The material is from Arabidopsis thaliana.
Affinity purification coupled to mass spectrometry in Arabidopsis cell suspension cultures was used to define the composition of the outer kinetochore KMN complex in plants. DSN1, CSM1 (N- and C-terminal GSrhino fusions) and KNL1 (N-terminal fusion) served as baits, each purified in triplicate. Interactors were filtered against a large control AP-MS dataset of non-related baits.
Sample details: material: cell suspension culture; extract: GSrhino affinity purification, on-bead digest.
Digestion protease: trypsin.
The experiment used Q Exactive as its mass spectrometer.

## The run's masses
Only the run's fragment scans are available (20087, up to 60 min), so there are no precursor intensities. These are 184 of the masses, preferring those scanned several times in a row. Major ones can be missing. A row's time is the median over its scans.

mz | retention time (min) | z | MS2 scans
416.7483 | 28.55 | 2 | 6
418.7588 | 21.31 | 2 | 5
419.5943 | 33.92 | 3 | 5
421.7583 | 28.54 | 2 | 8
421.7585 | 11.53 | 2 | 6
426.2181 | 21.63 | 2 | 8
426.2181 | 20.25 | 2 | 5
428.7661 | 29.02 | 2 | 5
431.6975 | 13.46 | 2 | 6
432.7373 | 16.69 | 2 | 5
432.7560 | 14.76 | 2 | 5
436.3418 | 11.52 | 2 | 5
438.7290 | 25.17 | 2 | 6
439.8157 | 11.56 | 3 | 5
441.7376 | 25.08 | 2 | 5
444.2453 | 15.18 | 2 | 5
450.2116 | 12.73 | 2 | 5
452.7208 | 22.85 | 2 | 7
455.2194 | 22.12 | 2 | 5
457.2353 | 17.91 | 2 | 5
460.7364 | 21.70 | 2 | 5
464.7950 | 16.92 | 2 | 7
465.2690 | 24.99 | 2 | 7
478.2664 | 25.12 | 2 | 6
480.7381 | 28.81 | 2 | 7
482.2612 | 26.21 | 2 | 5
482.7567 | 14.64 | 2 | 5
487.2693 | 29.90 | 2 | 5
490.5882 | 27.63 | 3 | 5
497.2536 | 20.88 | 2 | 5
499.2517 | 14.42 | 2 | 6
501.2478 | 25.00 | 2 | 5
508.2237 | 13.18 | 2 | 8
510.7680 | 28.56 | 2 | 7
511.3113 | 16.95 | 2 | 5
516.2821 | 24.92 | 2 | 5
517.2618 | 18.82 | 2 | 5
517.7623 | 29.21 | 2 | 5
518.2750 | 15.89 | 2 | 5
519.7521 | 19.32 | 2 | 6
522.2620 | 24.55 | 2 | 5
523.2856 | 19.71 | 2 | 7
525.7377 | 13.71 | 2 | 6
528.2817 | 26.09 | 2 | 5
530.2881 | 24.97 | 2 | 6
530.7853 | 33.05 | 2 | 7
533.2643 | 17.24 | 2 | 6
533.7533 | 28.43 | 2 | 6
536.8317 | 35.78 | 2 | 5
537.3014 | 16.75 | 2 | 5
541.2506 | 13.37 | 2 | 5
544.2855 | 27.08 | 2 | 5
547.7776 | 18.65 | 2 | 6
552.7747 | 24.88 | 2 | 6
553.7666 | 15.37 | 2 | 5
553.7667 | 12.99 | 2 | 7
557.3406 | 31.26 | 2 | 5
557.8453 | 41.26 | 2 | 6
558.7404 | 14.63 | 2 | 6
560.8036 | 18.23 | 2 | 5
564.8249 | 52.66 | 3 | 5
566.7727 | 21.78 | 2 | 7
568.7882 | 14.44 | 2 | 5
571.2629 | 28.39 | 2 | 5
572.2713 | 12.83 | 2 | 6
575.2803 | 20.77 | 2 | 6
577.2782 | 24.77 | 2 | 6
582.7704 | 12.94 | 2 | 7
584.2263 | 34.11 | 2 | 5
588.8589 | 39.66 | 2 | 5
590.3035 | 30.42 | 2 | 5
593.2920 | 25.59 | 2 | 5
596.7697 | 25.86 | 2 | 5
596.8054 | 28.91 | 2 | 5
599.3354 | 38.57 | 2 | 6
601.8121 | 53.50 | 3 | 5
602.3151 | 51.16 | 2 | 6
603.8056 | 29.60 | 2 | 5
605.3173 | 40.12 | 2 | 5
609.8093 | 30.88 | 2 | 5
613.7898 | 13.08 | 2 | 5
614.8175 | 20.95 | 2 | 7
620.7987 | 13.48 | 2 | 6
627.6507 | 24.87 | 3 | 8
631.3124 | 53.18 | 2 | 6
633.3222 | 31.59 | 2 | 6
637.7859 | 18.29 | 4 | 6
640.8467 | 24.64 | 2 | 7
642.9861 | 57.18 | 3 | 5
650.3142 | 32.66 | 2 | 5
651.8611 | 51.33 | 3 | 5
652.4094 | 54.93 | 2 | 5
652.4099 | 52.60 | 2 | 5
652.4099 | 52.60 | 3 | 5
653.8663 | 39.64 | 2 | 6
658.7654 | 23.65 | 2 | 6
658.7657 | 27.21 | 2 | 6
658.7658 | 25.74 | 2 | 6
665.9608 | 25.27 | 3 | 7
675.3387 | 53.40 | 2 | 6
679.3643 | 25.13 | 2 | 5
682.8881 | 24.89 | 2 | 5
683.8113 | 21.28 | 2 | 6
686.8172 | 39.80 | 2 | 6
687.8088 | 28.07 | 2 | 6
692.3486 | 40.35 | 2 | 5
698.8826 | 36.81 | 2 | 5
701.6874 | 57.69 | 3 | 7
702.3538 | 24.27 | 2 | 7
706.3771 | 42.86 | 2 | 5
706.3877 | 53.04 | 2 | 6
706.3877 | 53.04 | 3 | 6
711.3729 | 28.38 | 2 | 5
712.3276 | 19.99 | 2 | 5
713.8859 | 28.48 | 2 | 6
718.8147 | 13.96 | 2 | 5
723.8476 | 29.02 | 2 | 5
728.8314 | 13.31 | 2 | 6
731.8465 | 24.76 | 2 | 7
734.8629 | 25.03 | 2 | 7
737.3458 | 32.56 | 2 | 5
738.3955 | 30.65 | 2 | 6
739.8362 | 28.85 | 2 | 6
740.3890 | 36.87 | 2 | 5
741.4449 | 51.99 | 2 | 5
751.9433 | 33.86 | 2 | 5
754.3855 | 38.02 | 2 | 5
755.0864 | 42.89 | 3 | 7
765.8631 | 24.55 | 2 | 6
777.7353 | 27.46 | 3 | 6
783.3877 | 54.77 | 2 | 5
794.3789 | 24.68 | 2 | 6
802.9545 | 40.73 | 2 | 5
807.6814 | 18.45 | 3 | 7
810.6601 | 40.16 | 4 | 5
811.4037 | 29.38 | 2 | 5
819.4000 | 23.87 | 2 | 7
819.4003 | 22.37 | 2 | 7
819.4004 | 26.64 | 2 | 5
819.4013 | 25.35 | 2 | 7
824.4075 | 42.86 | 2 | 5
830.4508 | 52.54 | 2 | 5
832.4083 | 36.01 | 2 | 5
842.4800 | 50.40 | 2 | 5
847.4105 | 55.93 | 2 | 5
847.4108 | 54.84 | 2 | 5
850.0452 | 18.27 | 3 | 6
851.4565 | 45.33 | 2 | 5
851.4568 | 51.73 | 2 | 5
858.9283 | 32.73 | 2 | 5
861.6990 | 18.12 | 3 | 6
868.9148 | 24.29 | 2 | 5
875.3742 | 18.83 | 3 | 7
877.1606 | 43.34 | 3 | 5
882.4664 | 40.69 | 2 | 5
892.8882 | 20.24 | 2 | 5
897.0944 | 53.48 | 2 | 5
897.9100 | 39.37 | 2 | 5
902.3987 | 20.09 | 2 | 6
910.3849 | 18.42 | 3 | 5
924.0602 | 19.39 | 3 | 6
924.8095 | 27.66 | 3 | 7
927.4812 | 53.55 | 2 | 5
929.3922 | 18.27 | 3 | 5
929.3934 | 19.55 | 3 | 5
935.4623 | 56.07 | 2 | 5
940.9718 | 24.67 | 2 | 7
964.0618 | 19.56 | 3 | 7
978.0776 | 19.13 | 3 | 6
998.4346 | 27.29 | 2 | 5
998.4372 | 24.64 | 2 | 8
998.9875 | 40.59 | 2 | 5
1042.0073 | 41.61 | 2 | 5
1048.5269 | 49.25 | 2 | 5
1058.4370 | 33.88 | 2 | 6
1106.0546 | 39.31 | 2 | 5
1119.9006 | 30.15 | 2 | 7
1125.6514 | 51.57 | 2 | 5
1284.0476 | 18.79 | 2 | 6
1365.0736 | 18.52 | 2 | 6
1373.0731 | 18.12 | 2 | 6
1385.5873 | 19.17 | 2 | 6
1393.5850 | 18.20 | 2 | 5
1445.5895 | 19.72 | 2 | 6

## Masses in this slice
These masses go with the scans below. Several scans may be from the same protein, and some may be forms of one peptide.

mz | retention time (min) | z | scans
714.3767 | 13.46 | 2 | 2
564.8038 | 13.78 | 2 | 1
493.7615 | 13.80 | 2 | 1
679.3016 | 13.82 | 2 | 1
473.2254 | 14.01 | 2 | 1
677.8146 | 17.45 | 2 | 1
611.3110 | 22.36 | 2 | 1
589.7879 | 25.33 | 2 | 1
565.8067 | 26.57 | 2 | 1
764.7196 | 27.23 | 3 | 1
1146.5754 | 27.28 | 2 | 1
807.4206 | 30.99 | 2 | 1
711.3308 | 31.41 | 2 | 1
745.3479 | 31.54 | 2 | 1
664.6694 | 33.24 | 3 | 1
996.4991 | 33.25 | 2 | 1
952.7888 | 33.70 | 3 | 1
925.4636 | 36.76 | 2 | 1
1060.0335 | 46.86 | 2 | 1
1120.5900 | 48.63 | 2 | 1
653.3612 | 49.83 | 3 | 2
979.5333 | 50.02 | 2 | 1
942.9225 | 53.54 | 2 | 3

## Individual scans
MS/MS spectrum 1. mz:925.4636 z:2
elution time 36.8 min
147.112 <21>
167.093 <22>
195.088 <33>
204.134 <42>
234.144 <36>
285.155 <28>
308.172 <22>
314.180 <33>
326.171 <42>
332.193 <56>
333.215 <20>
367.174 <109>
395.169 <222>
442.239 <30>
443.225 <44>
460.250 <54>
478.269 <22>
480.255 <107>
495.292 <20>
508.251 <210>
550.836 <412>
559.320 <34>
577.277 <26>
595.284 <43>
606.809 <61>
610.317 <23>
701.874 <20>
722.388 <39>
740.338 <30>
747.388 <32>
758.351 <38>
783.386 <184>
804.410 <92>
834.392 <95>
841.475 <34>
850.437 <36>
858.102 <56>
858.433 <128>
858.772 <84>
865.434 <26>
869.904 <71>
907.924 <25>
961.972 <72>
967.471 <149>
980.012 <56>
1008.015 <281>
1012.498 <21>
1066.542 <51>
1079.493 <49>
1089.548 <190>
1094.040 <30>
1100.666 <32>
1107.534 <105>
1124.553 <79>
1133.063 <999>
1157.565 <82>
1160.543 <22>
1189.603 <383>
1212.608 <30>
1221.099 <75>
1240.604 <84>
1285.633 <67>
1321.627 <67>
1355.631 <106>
Proposed peptide: LGNPLDSSVYGGEEVVSK
Chance of being right: 99%
Source protein: hypothetical protein (AT9943_LOCUS5114, A0A7G2E5D7)
Peaks accounted for: {"y1": 147.112, "y2": 234.144, "y3": 333.215, "y7": 747.388, "y8": 804.410, "y9": 967.471, "y10": 1066.542, "y12": 1240.604, "y13": 1355.631, "y15^2": 783.386, "b3": 285.155, "b5": 495.292, "b6": 610.317, "b5-NH3": 478.269, "b9-H2O": 865.434}

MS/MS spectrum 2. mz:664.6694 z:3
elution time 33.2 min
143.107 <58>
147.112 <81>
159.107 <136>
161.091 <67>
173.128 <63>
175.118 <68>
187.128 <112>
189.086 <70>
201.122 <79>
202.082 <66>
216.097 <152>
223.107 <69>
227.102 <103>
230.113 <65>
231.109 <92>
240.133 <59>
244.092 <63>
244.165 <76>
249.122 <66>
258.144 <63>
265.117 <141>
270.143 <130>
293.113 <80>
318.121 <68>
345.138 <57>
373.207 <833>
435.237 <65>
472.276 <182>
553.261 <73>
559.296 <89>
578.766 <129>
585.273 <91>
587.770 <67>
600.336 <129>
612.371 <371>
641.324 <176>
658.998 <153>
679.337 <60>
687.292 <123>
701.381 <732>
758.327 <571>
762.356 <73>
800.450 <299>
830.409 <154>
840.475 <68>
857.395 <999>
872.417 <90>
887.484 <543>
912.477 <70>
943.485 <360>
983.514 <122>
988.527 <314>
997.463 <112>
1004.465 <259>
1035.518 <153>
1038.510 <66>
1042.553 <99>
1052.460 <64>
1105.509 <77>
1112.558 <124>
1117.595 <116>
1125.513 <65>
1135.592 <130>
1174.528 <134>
Proposed peptide: KEEAGN(deam)GAVFTSVTQVPEK
Chance of being right: 90%
Source protein: Protein disulfide isomerase pTAC5, chloroplastic (PTAC5, A1A6M1)
Peaks accounted for: {"y1": 147.112, "y3": 373.207, "y4": 472.276, "y5": 600.336, "y6": 701.381, "y7": 800.450, "y8": 887.484, "y9": 988.527, "y10": 1135.592, "b2": 258.144, "b7": 687.292, "b8": 758.327, "b9": 857.395, "b10": 1004.465, "b11": 1105.509, "b11^2": 553.261, "y8-H2O^2": 435.237, "y10-H2O": 1117.595, "y10-H2O^2": 559.296, "b2-H2O": 240.133, "b5-H2O^2": 249.122, "b12-H2O": 1174.528, "b12-H2O^2": 587.770, "p-NH3^3": 658.998, "int TS-CO": 161.091, "int VT-CO": 173.128, "int TS": 189.086, "int VT": 201.122, "int PE": 227.102, "int TQ": 230.113, "int AGN(deam)": 244.092}

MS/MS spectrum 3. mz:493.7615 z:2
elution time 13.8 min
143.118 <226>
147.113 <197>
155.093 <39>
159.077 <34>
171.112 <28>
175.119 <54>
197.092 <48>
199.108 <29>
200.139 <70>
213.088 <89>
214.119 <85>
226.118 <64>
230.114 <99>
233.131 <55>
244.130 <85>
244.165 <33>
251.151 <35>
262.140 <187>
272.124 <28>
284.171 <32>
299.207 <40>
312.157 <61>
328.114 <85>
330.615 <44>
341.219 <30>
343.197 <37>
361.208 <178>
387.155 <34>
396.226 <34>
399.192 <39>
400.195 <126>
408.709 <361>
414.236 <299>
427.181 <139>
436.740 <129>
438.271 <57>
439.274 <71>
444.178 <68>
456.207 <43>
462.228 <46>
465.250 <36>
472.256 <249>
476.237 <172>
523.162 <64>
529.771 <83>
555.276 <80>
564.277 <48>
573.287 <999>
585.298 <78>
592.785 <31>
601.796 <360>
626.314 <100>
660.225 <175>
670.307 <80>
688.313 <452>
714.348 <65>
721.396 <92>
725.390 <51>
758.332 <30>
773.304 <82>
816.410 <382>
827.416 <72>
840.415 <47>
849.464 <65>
Proposed peptide: GLKDPDVDK
Chance of being right: 99%
Source protein: Protein ILITYHIA (ILA, F4I893)
Peaks accounted for: {"y1": 147.113, "y2": 262.140, "y3": 361.208, "y4": 476.237, "y5": 573.287, "y6": 688.313, "y7": 816.410, "y7^2": 408.709, "y8^2": 465.250, "b2": 171.112, "b3": 299.207, "b4": 414.236, "b6": 626.314, "b8": 840.415, "y2-H2O": 244.130, "y3-H2O": 343.197, "y5-H2O": 555.276, "y6-H2O": 670.307, "y7-NH3^2": 400.195, "b4-H2O": 396.226, "b4-NH3^2": 199.108, "a2": 143.118, "int DP": 213.088, "int PDV": 312.157, "int DPD": 328.114, "int DPDV": 427.181, "int KDPD": 456.207}

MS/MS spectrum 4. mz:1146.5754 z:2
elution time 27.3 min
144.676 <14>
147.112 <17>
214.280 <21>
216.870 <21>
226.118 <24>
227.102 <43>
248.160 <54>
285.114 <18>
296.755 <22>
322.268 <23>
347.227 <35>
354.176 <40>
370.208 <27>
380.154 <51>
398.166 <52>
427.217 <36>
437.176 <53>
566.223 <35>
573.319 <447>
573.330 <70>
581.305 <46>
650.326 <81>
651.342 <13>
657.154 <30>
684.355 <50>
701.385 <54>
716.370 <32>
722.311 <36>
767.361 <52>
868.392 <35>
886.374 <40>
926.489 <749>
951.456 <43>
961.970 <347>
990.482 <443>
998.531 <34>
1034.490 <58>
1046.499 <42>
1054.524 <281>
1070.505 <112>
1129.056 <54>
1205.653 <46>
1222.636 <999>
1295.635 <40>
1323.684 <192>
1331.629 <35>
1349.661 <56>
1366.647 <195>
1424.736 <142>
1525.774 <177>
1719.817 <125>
Proposed peptide: LAQGPGGGETTTPAGAPQQPEVTK
Chance of being right: 99%
Source protein: Large ribosomal subunit protein eL19z (RPL19B, Q9LUQ6)
Peaks accounted for: {"y1": 147.112, "y2": 248.160, "y3": 347.227, "y5": 573.319, "y6": 701.385, "y8": 926.489, "y12": 1222.636, "y13": 1323.684, "y14": 1424.736, "y15": 1525.774, "y20^2": 961.970, "y21^2": 990.482, "y22^2": 1054.524, "b4": 370.208, "b7": 581.305, "b9": 767.361, "b12": 1070.505, "b15": 1295.635, "b16": 1366.647, "b19": 1719.817, "y6-NH3": 684.355, "b11-H2O": 951.456, "int PQ": 226.118, "int PE": 227.102, "int PQQ": 354.176, "int PGGGE": 398.166, "int PEVT": 427.217}

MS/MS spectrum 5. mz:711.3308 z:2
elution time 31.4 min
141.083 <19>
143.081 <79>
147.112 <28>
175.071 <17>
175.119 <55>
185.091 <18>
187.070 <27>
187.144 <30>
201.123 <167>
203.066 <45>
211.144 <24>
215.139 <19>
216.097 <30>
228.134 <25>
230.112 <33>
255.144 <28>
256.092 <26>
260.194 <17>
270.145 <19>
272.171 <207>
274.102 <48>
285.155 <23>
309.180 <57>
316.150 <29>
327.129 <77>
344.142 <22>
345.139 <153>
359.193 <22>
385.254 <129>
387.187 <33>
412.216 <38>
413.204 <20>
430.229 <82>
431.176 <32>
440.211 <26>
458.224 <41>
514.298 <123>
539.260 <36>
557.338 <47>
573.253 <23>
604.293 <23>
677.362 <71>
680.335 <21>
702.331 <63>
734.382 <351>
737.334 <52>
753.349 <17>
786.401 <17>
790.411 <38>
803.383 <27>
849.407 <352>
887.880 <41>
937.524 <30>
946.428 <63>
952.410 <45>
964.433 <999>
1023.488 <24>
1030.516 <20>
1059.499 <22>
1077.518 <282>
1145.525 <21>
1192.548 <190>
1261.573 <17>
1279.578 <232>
Proposed peptide: AASDIDDGYELPR
Chance of being right: 99%
Source protein: hypothetical protein (AT9943_LOCUS5114, A0A7G2E5D7)
Peaks accounted for: {"y1": 175.119, "y2": 272.171, "y3": 385.254, "y4": 514.298, "y5": 677.362, "y6": 734.382, "y7": 849.407, "y8": 964.433, "y9": 1077.518, "y9^2": 539.260, "y10": 1192.548, "y11": 1279.578, "b2": 143.081, "b3": 230.112, "b4": 345.139, "b5": 458.224, "b6": 573.253, "y2-NH3": 255.144, "y8-H2O": 946.428, "y9-H2O": 1059.499, "y11-H2O": 1261.573, "b4-H2O": 327.129, "b5-H2O": 440.211, "a5": 430.229, "p-H2O^2": 702.331, "int SD-CO": 175.071, "int SD": 203.066, "int LP": 211.144, "int ASD-H2O": 256.092, "int ASD": 274.102, "int SDI": 316.150, "int DID": 344.142, "int ASDI": 387.187, "int SDID": 431.176}

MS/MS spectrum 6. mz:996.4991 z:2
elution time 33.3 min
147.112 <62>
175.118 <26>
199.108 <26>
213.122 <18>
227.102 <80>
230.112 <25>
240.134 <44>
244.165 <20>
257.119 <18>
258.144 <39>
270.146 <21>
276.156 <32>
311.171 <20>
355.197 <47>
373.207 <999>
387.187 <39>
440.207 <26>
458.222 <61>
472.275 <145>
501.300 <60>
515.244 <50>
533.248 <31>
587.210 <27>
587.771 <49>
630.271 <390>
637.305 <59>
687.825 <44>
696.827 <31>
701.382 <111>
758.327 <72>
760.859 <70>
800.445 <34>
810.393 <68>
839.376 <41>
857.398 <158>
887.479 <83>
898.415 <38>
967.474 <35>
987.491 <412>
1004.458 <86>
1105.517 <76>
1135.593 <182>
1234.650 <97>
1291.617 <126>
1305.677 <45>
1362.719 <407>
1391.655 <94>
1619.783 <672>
The same neutral mass as scan 2, in a different charge state and at about the same time. Recurring here: that scan's b11, y1, y3, y4, y6, y7, y8 and y10.
Proposed peptide: KEEAGN(deam)GAVFTSVTQVPEK
Chance of being right: 99%
Source protein: Protein disulfide isomerase pTAC5, chloroplastic (PTAC5, A1A6M1)
Peaks accounted for: {"y1": 147.112, "y2": 276.156, "y3": 373.207, "y4": 472.275, "y6": 701.382, "y7": 800.445, "y8": 887.479, "y10": 1135.593, "y11": 1234.650, "y13": 1362.719, "b2": 258.144, "b3": 387.187, "b4": 458.222, "b5": 515.244, "b6": 630.271, "b8": 758.327, "b9": 857.398, "b10": 1004.458, "b11": 1105.517, "b13": 1291.617, "b14^2": 696.827, "b15^2": 760.859, "b16": 1619.783, "b16^2": 810.393, "y3-H2O": 355.197, "b2-H2O": 240.134, "b4-H2O": 440.207, "b9-H2O": 839.376, "b12-H2O^2": 587.771, "b13-H2O^2": 637.305, "b14-H2O^2": 687.825, "p-H2O^2": 987.491, "int PE-CO": 199.108, "int PE": 227.102, "int TQ": 230.112}

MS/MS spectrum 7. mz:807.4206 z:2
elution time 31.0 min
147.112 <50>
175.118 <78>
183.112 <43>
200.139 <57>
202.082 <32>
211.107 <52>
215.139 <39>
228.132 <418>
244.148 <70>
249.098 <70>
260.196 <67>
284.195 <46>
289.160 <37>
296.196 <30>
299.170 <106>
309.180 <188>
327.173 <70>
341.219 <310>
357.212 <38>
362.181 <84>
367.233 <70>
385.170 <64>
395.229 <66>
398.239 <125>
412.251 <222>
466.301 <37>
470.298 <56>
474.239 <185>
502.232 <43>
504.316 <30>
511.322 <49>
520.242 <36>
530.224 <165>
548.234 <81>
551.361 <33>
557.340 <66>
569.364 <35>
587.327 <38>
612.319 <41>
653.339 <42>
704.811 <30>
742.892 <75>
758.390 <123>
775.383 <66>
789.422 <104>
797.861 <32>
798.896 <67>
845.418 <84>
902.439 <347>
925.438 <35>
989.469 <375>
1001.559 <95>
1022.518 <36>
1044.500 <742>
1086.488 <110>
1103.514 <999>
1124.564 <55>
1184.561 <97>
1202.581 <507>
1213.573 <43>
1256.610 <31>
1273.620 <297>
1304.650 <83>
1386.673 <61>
Proposed peptide: LNLAVNSGSGNIGQNR
Chance of being right: 99%
Source protein: NOT2/NOT3/NOT5 C-terminal domain-containing protein (AN1_LOCUS836, A0A654EIE3)
Peaks accounted for: {"y1": 175.118, "y2": 289.160, "y4": 474.239, "y5": 587.327, "y7": 758.390, "y8": 845.418, "y9": 902.439, "y10": 989.469, "y11": 1103.514, "y12": 1202.581, "y13": 1273.620, "b2": 228.132, "b3": 341.219, "b4": 412.251, "b5": 511.322, "y11-NH3": 1086.488, "y12-H2O": 1184.561, "b2-NH3": 211.107, "b4-NH3": 395.229, "a2": 200.139, "p-NH3^2": 798.896, "int NS": 202.082, "int LAV": 284.195, "int NLA": 299.170, "int NLAV": 398.239}

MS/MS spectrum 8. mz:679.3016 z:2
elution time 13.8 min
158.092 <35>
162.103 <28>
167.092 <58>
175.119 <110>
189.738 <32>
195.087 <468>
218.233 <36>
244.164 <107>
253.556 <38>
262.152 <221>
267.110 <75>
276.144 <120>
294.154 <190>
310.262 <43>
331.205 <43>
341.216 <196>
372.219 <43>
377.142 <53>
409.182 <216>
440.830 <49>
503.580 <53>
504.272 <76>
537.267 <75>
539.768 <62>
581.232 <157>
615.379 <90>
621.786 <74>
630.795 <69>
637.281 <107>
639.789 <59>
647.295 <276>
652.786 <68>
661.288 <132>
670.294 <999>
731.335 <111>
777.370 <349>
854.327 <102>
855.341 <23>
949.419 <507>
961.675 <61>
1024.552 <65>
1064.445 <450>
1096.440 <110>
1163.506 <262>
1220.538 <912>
Proposed peptide: HGVDGDGSEIESR
Chance of being right: 99%
Source protein: 4-coumarate--CoA ligase-like 2 (4CLL2, Q84P25)
Peaks accounted for: {"y1": 175.119, "y2": 262.152, "y4": 504.272, "y7": 777.370, "y9": 949.419, "y10": 1064.445, "y11": 1163.506, "y12": 1220.538, "b2": 195.087, "b3": 294.154, "b4": 409.182, "b6": 581.232, "b9": 854.327, "b11": 1096.440, "y1-NH3": 158.092, "b3-H2O": 276.144, "a2": 167.092, "p-H2O^2": 670.294}

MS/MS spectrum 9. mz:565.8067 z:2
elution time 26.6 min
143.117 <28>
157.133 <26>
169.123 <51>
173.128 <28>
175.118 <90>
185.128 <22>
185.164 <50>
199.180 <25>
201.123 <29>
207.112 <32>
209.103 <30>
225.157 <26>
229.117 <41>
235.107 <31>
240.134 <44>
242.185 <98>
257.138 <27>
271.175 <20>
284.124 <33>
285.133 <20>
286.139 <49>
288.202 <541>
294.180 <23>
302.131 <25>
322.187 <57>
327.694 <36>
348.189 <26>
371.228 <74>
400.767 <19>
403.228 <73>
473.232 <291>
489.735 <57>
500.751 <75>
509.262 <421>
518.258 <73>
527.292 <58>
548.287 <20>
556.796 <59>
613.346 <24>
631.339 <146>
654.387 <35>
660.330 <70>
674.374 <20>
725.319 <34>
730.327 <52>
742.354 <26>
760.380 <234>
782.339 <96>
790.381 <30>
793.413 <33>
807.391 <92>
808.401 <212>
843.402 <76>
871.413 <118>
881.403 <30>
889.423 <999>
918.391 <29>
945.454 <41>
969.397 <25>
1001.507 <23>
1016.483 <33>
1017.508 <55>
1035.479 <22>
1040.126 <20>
Proposed peptide: LKEELDDLR
Chance of being right: 99%
Source protein: Protein CROWDED NUCLEI 4 (CRWN4, Q9FLH0)
Peaks accounted for: {"y1": 175.118, "y2": 288.202, "y3": 403.228, "y4": 518.258, "y5": 631.339, "y6": 760.380, "y7": 889.423, "y8^2": 509.262, "b2": 242.185, "b3": 371.228, "b7": 843.402, "y2-NH3": 271.175, "y7-H2O": 871.413, "y8-NH3^2": 500.751, "b2-NH3": 225.157, "p-H2O^2": 556.796, "int LD-CO": 201.123, "int LD": 229.117}

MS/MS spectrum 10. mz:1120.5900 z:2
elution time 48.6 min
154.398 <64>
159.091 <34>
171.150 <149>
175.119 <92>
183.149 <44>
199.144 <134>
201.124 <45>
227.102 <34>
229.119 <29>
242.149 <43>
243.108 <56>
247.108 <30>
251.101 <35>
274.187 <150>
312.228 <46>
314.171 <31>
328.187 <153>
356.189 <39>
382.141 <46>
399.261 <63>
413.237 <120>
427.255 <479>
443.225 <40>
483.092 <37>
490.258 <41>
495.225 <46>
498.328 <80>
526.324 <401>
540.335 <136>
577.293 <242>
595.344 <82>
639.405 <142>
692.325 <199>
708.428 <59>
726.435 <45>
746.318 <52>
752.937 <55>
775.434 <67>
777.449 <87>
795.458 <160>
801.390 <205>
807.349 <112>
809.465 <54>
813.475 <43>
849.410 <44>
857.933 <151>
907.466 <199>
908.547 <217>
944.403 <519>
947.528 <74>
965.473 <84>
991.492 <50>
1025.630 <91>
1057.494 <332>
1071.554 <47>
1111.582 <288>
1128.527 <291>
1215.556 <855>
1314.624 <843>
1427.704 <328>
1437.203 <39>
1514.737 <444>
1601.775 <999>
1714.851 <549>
Proposed peptide: VVIDVLSSIVSALHDDSSEVR
Chance of being right: 99%
Source protein: Protein ILITYHIA (ILA, F4I893)
Peaks accounted for: {"y1": 175.119, "y2": 274.187, "y4": 490.258, "y5": 577.293, "y6": 692.325, "y7": 807.349, "y8": 944.403, "y9": 1057.494, "y10": 1128.527, "y11": 1215.556, "y12": 1314.624, "y13": 1427.704, "y14": 1514.737, "y15": 1601.775, "y15^2": 801.390, "y16": 1714.851, "y16^2": 857.933, "y17^2": 907.466, "b2": 199.144, "b3": 312.228, "b4": 427.255, "b5": 526.324, "b6": 639.405, "b7": 726.435, "b8": 813.475, "b10": 1025.630, "y16-NH3^2": 849.410, "b7-H2O": 708.428, "b8-H2O": 795.458, "b9-H2O": 908.547, "a2": 171.150, "a4": 399.261, "a5": 498.328, "p-H2O^2": 1111.582, "int LS": 201.124, "int ID": 229.119, "int VID": 328.187}

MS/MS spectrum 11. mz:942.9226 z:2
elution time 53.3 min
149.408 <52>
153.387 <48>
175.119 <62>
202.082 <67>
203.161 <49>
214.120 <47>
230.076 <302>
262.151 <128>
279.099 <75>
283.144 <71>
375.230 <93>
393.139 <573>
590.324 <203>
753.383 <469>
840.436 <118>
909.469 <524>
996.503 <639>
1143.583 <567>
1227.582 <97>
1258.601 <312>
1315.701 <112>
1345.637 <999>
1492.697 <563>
Proposed peptide: no peptide assigned

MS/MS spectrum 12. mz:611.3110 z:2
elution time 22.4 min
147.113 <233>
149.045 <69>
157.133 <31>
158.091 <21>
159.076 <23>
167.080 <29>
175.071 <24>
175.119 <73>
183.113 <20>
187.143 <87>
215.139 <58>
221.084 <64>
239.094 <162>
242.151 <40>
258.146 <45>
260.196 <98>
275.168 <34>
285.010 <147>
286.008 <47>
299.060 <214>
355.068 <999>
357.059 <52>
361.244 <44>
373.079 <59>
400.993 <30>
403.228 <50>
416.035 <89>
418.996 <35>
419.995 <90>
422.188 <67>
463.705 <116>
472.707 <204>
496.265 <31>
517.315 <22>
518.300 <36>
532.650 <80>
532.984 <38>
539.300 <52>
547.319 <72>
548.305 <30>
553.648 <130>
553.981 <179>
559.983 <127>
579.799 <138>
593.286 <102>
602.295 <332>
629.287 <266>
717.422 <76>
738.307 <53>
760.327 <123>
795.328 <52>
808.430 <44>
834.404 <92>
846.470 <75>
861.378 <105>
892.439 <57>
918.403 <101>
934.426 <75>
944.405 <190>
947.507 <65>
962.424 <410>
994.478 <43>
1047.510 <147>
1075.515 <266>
Proposed peptide: REEVDMTTIK
Chance of being right: 95%
Source protein: hypothetical protein (AT9943_LOCUS5114, A0A7G2E5D7)
Peaks accounted for: {"y1": 147.113, "y2": 260.196, "y3": 361.244, "b5": 629.287, "b6": 760.327, "b7": 861.378, "b8": 962.424, "b9": 1075.515, "y9-H2O": 1047.510, "b7-H2O^2": 422.188, "b8-H2O": 944.405, "b8-H2O^2": 472.707, "a8": 934.426}

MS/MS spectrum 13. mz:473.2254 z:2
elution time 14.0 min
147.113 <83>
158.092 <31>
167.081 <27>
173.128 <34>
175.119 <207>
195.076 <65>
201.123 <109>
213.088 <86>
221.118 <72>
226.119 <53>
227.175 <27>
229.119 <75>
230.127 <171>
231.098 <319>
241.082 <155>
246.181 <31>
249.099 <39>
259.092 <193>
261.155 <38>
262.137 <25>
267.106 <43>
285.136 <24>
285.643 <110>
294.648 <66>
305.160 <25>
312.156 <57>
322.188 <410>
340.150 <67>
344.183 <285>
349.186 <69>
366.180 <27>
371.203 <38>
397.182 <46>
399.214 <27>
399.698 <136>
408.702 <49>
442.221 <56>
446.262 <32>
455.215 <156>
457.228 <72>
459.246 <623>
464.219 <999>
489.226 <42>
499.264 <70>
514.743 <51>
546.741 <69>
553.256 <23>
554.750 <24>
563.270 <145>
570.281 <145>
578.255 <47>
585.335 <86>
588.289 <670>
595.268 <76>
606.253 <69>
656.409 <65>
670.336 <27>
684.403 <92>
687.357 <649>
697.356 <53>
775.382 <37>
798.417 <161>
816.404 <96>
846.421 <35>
Proposed peptide: EEVEHFR
Chance of being right: 99%
Source protein: Transmembrane 9 superfamily member 3 (TMN3, Q9ZPS7)
Peaks accounted for: {"y1": 175.119, "y2": 322.188, "y3": 459.246, "y4": 588.289, "y4^2": 294.648, "y5": 687.357, "y5^2": 344.183, "y6": 816.404, "y6^2": 408.702, "b2": 259.092, "y1-NH3": 158.092, "y2-NH3": 305.160, "y3-NH3": 442.221, "y4-H2O": 570.281, "y4-H2O^2": 285.643, "y5-NH3": 670.336, "y6-H2O^2": 399.698, "b2-H2O": 241.082, "b3-H2O": 340.150, "b5-H2O": 606.253, "a2": 231.098, "p-H2O^2": 464.219, "int EV-CO": 201.123, "int EV": 229.119, "int EH-H2O": 249.099, "int EH": 267.106, "int HF": 285.136, "int VEH": 366.180}

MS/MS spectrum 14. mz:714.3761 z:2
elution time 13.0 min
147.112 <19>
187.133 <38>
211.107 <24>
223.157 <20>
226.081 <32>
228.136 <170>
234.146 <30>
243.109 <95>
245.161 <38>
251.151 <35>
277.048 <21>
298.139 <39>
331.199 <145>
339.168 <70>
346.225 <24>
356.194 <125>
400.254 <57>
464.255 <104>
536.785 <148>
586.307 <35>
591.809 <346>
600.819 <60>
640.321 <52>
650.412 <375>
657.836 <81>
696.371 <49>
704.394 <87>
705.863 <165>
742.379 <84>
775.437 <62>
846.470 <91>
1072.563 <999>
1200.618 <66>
Proposed peptide: INQPEAASTGKPSK
Chance of being right: 99%
Source protein: DExH-box ATP-dependent RNA helicase DExH6 (HVT1, F4INY4)
Peaks accounted for: {"y1": 147.112, "y2": 234.146, "y3": 331.199, "y7": 704.394, "y8": 775.437, "y9": 846.470, "y11": 1072.563, "y11^2": 536.785, "y12": 1200.618, "y12^2": 600.819, "y13^2": 657.836, "b2": 228.136, "b3": 356.194, "y12-H2O^2": 591.809, "b2-NH3": 211.107, "b3-NH3": 339.168, "p-NH3^2": 705.863, "int NQ": 243.109, "int PEA": 298.139}

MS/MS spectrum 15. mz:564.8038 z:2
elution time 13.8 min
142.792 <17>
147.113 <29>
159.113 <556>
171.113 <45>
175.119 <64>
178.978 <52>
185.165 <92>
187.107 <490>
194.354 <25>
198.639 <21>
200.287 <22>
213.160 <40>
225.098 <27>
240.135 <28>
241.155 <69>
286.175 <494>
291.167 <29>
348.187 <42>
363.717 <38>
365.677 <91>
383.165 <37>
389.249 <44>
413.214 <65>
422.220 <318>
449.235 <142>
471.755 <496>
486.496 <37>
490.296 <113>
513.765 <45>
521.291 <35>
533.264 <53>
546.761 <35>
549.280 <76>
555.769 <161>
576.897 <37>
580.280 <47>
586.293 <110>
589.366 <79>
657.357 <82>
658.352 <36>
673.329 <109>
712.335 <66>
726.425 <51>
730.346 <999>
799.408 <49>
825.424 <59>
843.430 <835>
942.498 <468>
Proposed peptide: SVVLGSHTGSGK
Chance of being right: 99%
Source protein: DEAD-box ATP-dependent RNA helicase 39 (RH39, Q56X76)
Peaks accounted for: {"y1": 147.113, "y3": 291.167, "y4": 348.187, "y5": 449.235, "y6": 586.293, "y7": 673.329, "y8": 730.346, "y8^2": 365.677, "y9": 843.430, "y9^2": 422.220, "y10": 942.498, "y10^2": 471.755, "y11^2": 521.291, "b2": 187.107, "b3": 286.175, "y8-H2O": 712.335, "y9-H2O": 825.424, "y9-H2O^2": 413.214, "a2": 159.113, "int LG": 171.113, "int VL-CO": 185.165, "int VL": 213.160, "int SH": 225.098, "int GSHT": 383.165}

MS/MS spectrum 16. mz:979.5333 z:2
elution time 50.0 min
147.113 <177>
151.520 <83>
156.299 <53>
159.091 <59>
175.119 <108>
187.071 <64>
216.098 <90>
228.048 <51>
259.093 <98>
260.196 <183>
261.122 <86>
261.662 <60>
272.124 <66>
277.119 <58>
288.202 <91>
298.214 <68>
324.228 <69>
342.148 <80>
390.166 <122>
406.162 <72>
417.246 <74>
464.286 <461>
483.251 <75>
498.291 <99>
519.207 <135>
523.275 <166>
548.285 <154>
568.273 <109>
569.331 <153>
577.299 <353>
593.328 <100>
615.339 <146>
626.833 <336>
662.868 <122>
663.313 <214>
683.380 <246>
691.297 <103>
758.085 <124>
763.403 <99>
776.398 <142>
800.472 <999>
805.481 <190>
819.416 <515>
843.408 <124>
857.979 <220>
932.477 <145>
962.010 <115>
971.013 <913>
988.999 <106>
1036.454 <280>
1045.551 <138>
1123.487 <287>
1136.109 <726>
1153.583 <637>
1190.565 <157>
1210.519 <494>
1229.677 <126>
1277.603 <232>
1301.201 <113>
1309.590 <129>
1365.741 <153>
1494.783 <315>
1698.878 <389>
Proposed peptide: NEDSRPLLLDVLEGFLK
Chance of being right: 99%
Source protein: Protein TONNEAU 1b (TON1B, Q9FQ24)
Peaks accounted for: {"y1": 147.113, "y2": 260.196, "y4": 464.286, "y5": 593.328, "y7": 805.481, "y14^2": 800.472, "y15^2": 857.979, "b10": 1153.583, "b10^2": 577.299, "b11^2": 626.833, "b12": 1365.741, "b12^2": 683.380, "b13": 1494.783, "b14^2": 776.398, "b15": 1698.878, "a2": 216.098, "p-NH3^2": 971.013, "int EG": 187.071, "int PLL": 324.228}

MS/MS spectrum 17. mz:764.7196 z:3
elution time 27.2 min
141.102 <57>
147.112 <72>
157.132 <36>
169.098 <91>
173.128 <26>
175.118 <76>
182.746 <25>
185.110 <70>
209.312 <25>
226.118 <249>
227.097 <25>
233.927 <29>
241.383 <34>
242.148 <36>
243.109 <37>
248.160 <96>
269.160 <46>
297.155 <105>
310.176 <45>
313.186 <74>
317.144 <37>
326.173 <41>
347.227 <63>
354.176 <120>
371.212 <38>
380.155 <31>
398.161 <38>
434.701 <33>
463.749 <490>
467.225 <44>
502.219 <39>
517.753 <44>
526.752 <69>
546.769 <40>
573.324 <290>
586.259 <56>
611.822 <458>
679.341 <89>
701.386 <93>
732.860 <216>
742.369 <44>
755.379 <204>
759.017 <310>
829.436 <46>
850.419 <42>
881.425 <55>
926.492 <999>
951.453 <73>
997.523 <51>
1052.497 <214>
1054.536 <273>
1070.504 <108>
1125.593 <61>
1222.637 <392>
Same neutral mass as scan 4, in a different charge state and at about the same time. Recurring here: that scan's b12, y1, y2, y3, y5, y6, y8 and y12.
Proposed peptide: LAQGPGGGETTTPAGAPQQPEVTK
Chance of being right: 99%
Source protein: Large ribosomal subunit protein eL19z (RPL19B, Q9LUQ6)
Peaks accounted for: {"y1": 147.112, "y2": 248.160, "y3": 347.227, "y5": 573.324, "y6": 701.386, "y7": 829.436, "y8": 926.492, "y8^2": 463.749, "y9": 997.523, "y10": 1054.536, "y11": 1125.593, "y12": 1222.637, "y12^2": 611.822, "b3": 313.186, "b12": 1070.504, "b11-H2O": 951.453, "b12-H2O": 1052.497, "a2": 157.132, "int PA-CO": 141.102, "int PA": 169.098, "int PQ": 226.118, "int APQ": 297.155, "int PEV": 326.173, "int PQQ": 354.176, "int PQQPEV": 679.341}

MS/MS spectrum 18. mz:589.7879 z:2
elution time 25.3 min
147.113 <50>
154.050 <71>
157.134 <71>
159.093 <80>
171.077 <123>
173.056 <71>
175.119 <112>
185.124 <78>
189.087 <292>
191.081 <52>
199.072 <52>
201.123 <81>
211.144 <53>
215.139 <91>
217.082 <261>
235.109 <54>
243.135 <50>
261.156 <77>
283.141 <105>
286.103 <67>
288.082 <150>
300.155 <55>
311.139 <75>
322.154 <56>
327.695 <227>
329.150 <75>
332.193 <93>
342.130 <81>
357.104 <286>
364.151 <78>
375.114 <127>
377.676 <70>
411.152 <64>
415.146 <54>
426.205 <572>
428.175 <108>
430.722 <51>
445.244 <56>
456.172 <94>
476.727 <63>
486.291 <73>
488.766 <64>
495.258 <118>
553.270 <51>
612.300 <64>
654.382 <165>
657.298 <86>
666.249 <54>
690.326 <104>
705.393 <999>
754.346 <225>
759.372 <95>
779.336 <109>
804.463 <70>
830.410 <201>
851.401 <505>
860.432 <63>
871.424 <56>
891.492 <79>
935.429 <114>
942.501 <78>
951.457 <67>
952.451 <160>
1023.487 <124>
Proposed peptide: DGDSVPLYANK
Chance of being right: 99%
Source protein: Transmembrane 9 superfamily member 3 (TMN3, Q9ZPS7)
Peaks accounted for: {"y1": 147.113, "y2": 261.156, "y3": 332.193, "y4": 495.258, "y6": 705.393, "y7": 804.463, "y8": 891.492, "b2": 173.056, "b3": 288.082, "b4": 375.114, "b4-H2O": 357.104, "b5-H2O": 456.172, "int PLYA": 445.244}

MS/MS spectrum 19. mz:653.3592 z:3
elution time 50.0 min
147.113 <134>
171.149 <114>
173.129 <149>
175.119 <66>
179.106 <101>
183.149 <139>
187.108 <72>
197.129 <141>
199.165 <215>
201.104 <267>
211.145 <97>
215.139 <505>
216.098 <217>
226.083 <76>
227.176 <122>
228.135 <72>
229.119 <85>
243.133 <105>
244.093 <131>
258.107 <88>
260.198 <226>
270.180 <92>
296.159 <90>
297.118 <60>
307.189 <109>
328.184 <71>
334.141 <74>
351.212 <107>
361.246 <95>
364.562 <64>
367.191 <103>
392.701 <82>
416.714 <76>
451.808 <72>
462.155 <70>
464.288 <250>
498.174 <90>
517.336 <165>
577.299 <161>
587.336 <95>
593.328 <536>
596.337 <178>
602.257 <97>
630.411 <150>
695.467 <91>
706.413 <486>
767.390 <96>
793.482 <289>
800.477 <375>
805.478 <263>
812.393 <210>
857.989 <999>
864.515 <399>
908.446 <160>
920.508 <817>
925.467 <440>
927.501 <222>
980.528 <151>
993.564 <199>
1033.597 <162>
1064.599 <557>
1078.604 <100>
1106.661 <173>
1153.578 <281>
Same neutral mass as scan 16, in a different charge state and at about the same time. Shared peaks include scan 16's b10^2, y1, y2, y4, y5, y7, y14^2 and y15^2.
Proposed peptide: NEDSRPLLLDVLEGFLK
Chance of being right: 99%
Source protein: Protein TONNEAU 1b (TON1B, Q9FQ24)
Peaks accounted for: {"y1": 147.113, "y2": 260.198, "y4": 464.288, "y5": 593.328, "y6": 706.413, "y7": 805.478, "y8": 920.508, "y9": 1033.597, "y14^2": 800.477, "y15^2": 857.989, "b2": 244.093, "b5": 602.257, "b7": 812.393, "b8": 925.467, "b10": 1153.578, "b10^2": 577.299, "b2-H2O": 226.083, "b8-NH3": 908.446, "b14-H2O^2": 767.390, "a2": 216.098, "int PL-CO": 183.149, "int PL": 211.145, "int LE-CO": 215.139, "int LL": 227.176, "int LD": 229.119, "int LE": 243.133, "int LDV": 328.184, "int EGF": 334.141}

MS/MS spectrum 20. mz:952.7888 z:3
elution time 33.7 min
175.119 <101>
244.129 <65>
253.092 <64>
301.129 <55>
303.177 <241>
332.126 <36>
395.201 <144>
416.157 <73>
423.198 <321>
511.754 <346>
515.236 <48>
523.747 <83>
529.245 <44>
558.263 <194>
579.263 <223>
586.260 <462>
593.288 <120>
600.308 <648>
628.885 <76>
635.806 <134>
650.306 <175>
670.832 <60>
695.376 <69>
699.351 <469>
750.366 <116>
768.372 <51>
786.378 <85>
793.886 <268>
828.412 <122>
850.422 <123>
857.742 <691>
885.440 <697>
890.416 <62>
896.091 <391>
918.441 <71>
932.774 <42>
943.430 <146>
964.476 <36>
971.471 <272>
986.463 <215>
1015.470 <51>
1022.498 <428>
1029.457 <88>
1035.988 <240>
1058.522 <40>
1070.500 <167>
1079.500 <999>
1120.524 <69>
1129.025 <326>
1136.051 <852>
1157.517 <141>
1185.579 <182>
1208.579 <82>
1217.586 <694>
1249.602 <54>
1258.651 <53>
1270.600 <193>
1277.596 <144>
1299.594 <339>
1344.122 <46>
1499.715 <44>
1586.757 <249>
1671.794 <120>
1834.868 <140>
Proposed peptide: AVDHYLSENQISTVNYHGEVPAEQR
Chance of being right: 99%
Source protein: DEAD-box ATP-dependent RNA helicase 39 (RH39, Q56X76)
Peaks accounted for: {"y1": 175.119, "y2": 303.177, "y5": 600.308, "y7": 828.412, "y8": 885.440, "y9": 1022.498, "y9^2": 511.754, "y10": 1185.579, "y10^2": 593.288, "y11": 1299.594, "y11^2": 650.306, "y13": 1499.715, "y13^2": 750.366, "y14": 1586.757, "y14^2": 793.886, "y15^2": 850.422, "y17^2": 971.471, "y18^2": 1035.988, "y20^2": 1136.051, "y21^2": 1217.586, "y22^3": 857.742, "y23^3": 896.091, "b4": 423.198, "b5": 586.260, "b6": 699.351, "b7": 786.378, "b9": 1029.457, "b9^2": 515.236, "b10": 1157.517, "b10^2": 579.263, "b11": 1270.600, "b11^2": 635.806, "b15": 1671.794, "b16": 1834.868, "b17^2": 986.463, "b19^2": 1079.500, "b20^2": 1129.025, "b23^2": 1277.596, "y21-H2O^2": 1208.579, "b7-H2O": 768.372, "b19-H2O^2": 1070.500, "b20-NH3^2": 1120.524, "a4": 395.201, "a5": 558.263, "int DH": 253.092, "int HY": 301.129, "int DHY": 416.157}

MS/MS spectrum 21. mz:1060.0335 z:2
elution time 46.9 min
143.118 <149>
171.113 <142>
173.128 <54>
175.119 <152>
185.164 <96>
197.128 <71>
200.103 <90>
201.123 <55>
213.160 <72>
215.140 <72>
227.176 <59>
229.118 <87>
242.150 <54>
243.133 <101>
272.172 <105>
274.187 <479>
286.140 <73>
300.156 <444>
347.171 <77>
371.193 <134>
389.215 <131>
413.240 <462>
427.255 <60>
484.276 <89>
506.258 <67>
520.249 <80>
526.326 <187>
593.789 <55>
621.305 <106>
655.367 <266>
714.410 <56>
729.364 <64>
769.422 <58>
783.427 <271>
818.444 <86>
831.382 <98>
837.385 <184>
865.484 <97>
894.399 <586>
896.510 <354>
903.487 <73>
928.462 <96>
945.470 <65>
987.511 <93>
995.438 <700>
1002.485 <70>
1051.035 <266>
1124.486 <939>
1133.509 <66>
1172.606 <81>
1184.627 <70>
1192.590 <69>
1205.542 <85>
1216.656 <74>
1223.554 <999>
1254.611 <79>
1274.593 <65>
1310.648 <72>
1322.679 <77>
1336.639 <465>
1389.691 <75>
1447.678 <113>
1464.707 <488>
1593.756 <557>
Proposed peptide: AVEILEQLVETGSETMDVR
Chance of being right: 99%
Source protein: T-complex protein 1 subunit theta (CCT8, Q94K05)
Peaks accounted for: {"y1": 175.119, "y2": 274.187, "y3": 389.215, "y4": 520.249, "y5": 621.305, "y7": 837.385, "y8": 894.399, "y9": 995.438, "y10": 1124.486, "y11": 1223.554, "y12": 1336.639, "y13": 1464.707, "y14": 1593.756, "b2": 171.113, "b3": 300.156, "b4": 413.240, "b5": 526.326, "b6": 655.367, "b7": 783.427, "b8": 896.510, "y11-H2O": 1205.542, "y13-NH3": 1447.678, "a2": 143.118, "p-H2O^2": 1051.035, "int LV-CO": 185.164, "int VE-CO": 201.123, "int LV": 213.160, "int EI-CO": 215.140, "int IL": 227.176, "int VE": 229.118, "int QL": 242.150, "int EI": 243.133, "int LEQ": 371.193, "int ILEQ": 484.276}

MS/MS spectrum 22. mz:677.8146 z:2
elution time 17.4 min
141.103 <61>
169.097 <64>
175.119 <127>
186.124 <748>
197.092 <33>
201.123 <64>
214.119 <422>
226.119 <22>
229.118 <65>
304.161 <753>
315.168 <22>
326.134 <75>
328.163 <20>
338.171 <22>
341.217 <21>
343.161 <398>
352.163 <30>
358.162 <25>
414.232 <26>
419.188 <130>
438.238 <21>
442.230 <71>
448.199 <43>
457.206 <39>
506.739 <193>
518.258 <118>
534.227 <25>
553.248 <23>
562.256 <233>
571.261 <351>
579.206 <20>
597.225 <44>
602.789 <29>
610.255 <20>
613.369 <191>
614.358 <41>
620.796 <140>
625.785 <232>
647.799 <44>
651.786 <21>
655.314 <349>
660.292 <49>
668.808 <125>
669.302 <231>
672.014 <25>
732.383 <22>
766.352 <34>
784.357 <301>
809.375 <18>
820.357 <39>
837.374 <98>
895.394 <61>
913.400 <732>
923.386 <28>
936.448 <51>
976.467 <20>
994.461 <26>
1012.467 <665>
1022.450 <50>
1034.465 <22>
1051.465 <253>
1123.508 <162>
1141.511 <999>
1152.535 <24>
Proposed peptide: NVEVEEHVDER
Chance of being right: 99%
Source protein: SKP1-like protein 20 (ASK20, A8MQG7)
Peaks accounted for: {"y1": 175.119, "y2": 304.161, "y3": 419.188, "y4": 518.258, "y5": 655.314, "y5^2": 328.163, "y6": 784.357, "y7": 913.400, "y7^2": 457.206, "y8": 1012.467, "y8^2": 506.739, "y9": 1141.511, "y9^2": 571.261, "y10^2": 620.796, "b2": 214.119, "b3": 343.161, "b4": 442.230, "b7": 837.374, "b8": 936.448, "b9": 1051.465, "y6-H2O": 766.352, "y7-H2O": 895.394, "y7-H2O^2": 448.199, "y8-H2O": 994.461, "y9-H2O": 1123.508, "y9-H2O^2": 562.256, "b2-NH3": 197.092, "b3-NH3": 326.134, "b7-NH3": 820.357, "a2": 186.124, "a3": 315.168, "a4": 414.232, "a7": 809.375, "p-H2O^2": 668.808, "p-NH3^2": 669.302, "int VE-CO": 201.123, "int VE": 229.118, "int HVD": 352.163, "int EVE": 358.162}

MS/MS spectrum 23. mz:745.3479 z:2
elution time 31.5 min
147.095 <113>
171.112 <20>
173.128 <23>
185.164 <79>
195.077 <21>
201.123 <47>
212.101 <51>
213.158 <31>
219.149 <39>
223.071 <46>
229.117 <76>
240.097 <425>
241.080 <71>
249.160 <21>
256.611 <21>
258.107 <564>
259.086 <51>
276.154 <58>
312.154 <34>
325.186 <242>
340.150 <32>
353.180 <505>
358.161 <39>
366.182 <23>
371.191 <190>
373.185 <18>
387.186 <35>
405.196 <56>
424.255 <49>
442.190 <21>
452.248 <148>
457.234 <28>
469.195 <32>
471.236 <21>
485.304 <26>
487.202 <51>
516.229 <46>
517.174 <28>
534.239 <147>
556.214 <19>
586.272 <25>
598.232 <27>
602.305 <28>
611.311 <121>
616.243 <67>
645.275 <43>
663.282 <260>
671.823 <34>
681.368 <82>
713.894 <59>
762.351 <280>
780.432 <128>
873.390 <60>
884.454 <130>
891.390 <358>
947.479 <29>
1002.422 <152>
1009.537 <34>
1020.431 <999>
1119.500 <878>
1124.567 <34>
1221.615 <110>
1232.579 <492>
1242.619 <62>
Proposed peptide: EQIVEEVEEEEK
Chance of being right: 99%
Source protein: Protein disulfide isomerase pTAC5, chloroplastic (PTAC5, A1A6M1)
Peaks accounted for: {"y2": 276.154, "y3": 405.196, "y4": 534.239, "y5": 663.282, "y6": 762.351, "y7": 891.390, "y8": 1020.431, "y9": 1119.500, "y10": 1232.579, "b2": 258.107, "b3": 371.191, "y3-H2O": 387.186, "y4-H2O": 516.229, "y5-H2O": 645.275, "y8-H2O": 1002.422, "y11-H2O^2": 671.823, "b2-H2O": 240.097, "b2-NH3": 241.080, "b3-H2O": 353.180, "b4-H2O": 452.248, "int IV-CO": 185.164, "int VE-CO": 201.123, "int IV": 213.158, "int VE": 229.117, "int VEE-H2O": 340.150, "int VEE": 358.161, "int EEVE": 487.202, "int EEEE": 517.174}

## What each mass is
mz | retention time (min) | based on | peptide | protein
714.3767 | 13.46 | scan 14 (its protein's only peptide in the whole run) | INQPEAASTGKPSK | HVT1 (rests on one peptide)
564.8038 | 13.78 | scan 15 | SVVLGSHTGSGK | RH39
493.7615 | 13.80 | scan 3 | GLKDPDVDK | ILA
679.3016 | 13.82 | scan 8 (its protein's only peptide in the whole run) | HGVDGDGSEIESR | 4CLL2 (rests on one peptide)
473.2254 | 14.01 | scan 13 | EEVEHFR | TMN3
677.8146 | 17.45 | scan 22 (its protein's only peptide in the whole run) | NVEVEEHVDER | ASK20 (rests on one peptide)
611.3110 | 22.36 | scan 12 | REEVDMTTIK | hypothetical protein (A0A7G2E5D7)
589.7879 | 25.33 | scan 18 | DGDSVPLYANK | TMN3
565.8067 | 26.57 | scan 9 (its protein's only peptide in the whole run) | LKEELDDLR | CRWN4 (rests on one peptide)
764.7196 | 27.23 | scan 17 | LAQGPGGGETTTPAGAPQQPEVTK | RPL19B
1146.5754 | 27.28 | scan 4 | LAQGPGGGETTTPAGAPQQPEVTK | RPL19B
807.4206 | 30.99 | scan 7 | LNLAVNSGSGNIGQNR | NOT2/NOT3/NOT5 C-terminal domain-containing protein (A0A654EIE3)
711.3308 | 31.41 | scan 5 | AASDIDDGYELPR | hypothetical protein (A0A7G2E5D7)
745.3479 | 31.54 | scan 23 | EQIVEEVEEEEK | PTAC5
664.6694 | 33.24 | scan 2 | KEEAGN(deam)GAVFTSVTQVPEK | PTAC5
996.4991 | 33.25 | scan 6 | KEEAGN(deam)GAVFTSVTQVPEK | PTAC5
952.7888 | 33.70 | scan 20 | AVDHYLSENQISTVNYHGEVPAEQR | RH39
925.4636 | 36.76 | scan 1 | LGNPLDSSVYGGEEVVSK | hypothetical protein (A0A7G2E5D7)
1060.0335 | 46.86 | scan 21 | AVEILEQLVETGSETMDVR | CCT8
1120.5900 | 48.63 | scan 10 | VVIDVLSSIVSALHDDSSEVR | ILA
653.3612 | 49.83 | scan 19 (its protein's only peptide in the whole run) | NEDSRPLLLDVLEGFLK | TON1B (rests on one peptide)
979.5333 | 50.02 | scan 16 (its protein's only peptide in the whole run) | NEDSRPLLLDVLEGFLK | TON1B (rests on one peptide)
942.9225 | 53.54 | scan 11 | not assigned | -

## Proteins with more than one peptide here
- Scans 1, 5 and 12: 3 peptides of hypothetical protein (AT9943_LOCUS5114, A0A7G2E5D7). These scans cover residues 24-36, 47-64 and 277-286 of its 557 residues.
- Scans 2, 6 and 23: 2 peptides of Protein disulfide isomerase pTAC5, chloroplastic (PTAC5, A1A6M1). These scans cover residues 144-155 and 260-278 of its 387 residues.
- Scans 3 and 10: 2 peptides of Protein ILITYHIA (ILA, F4I893). These scans cover residues 1999-2007 and 2581-2601 of its 2696 residues.
- Scans 13 and 18: 2 peptides of Transmembrane 9 superfamily member 3 (TMN3, Q9ZPS7). These scans cover residues 33-43 and 109-115 of its 592 residues.
- Scans 15 and 20: 2 peptides of DEAD-box ATP-dependent RNA helicase 39 (RH39, Q56X76). These scans cover residues 151-162 and 385-409 of its 621 residues.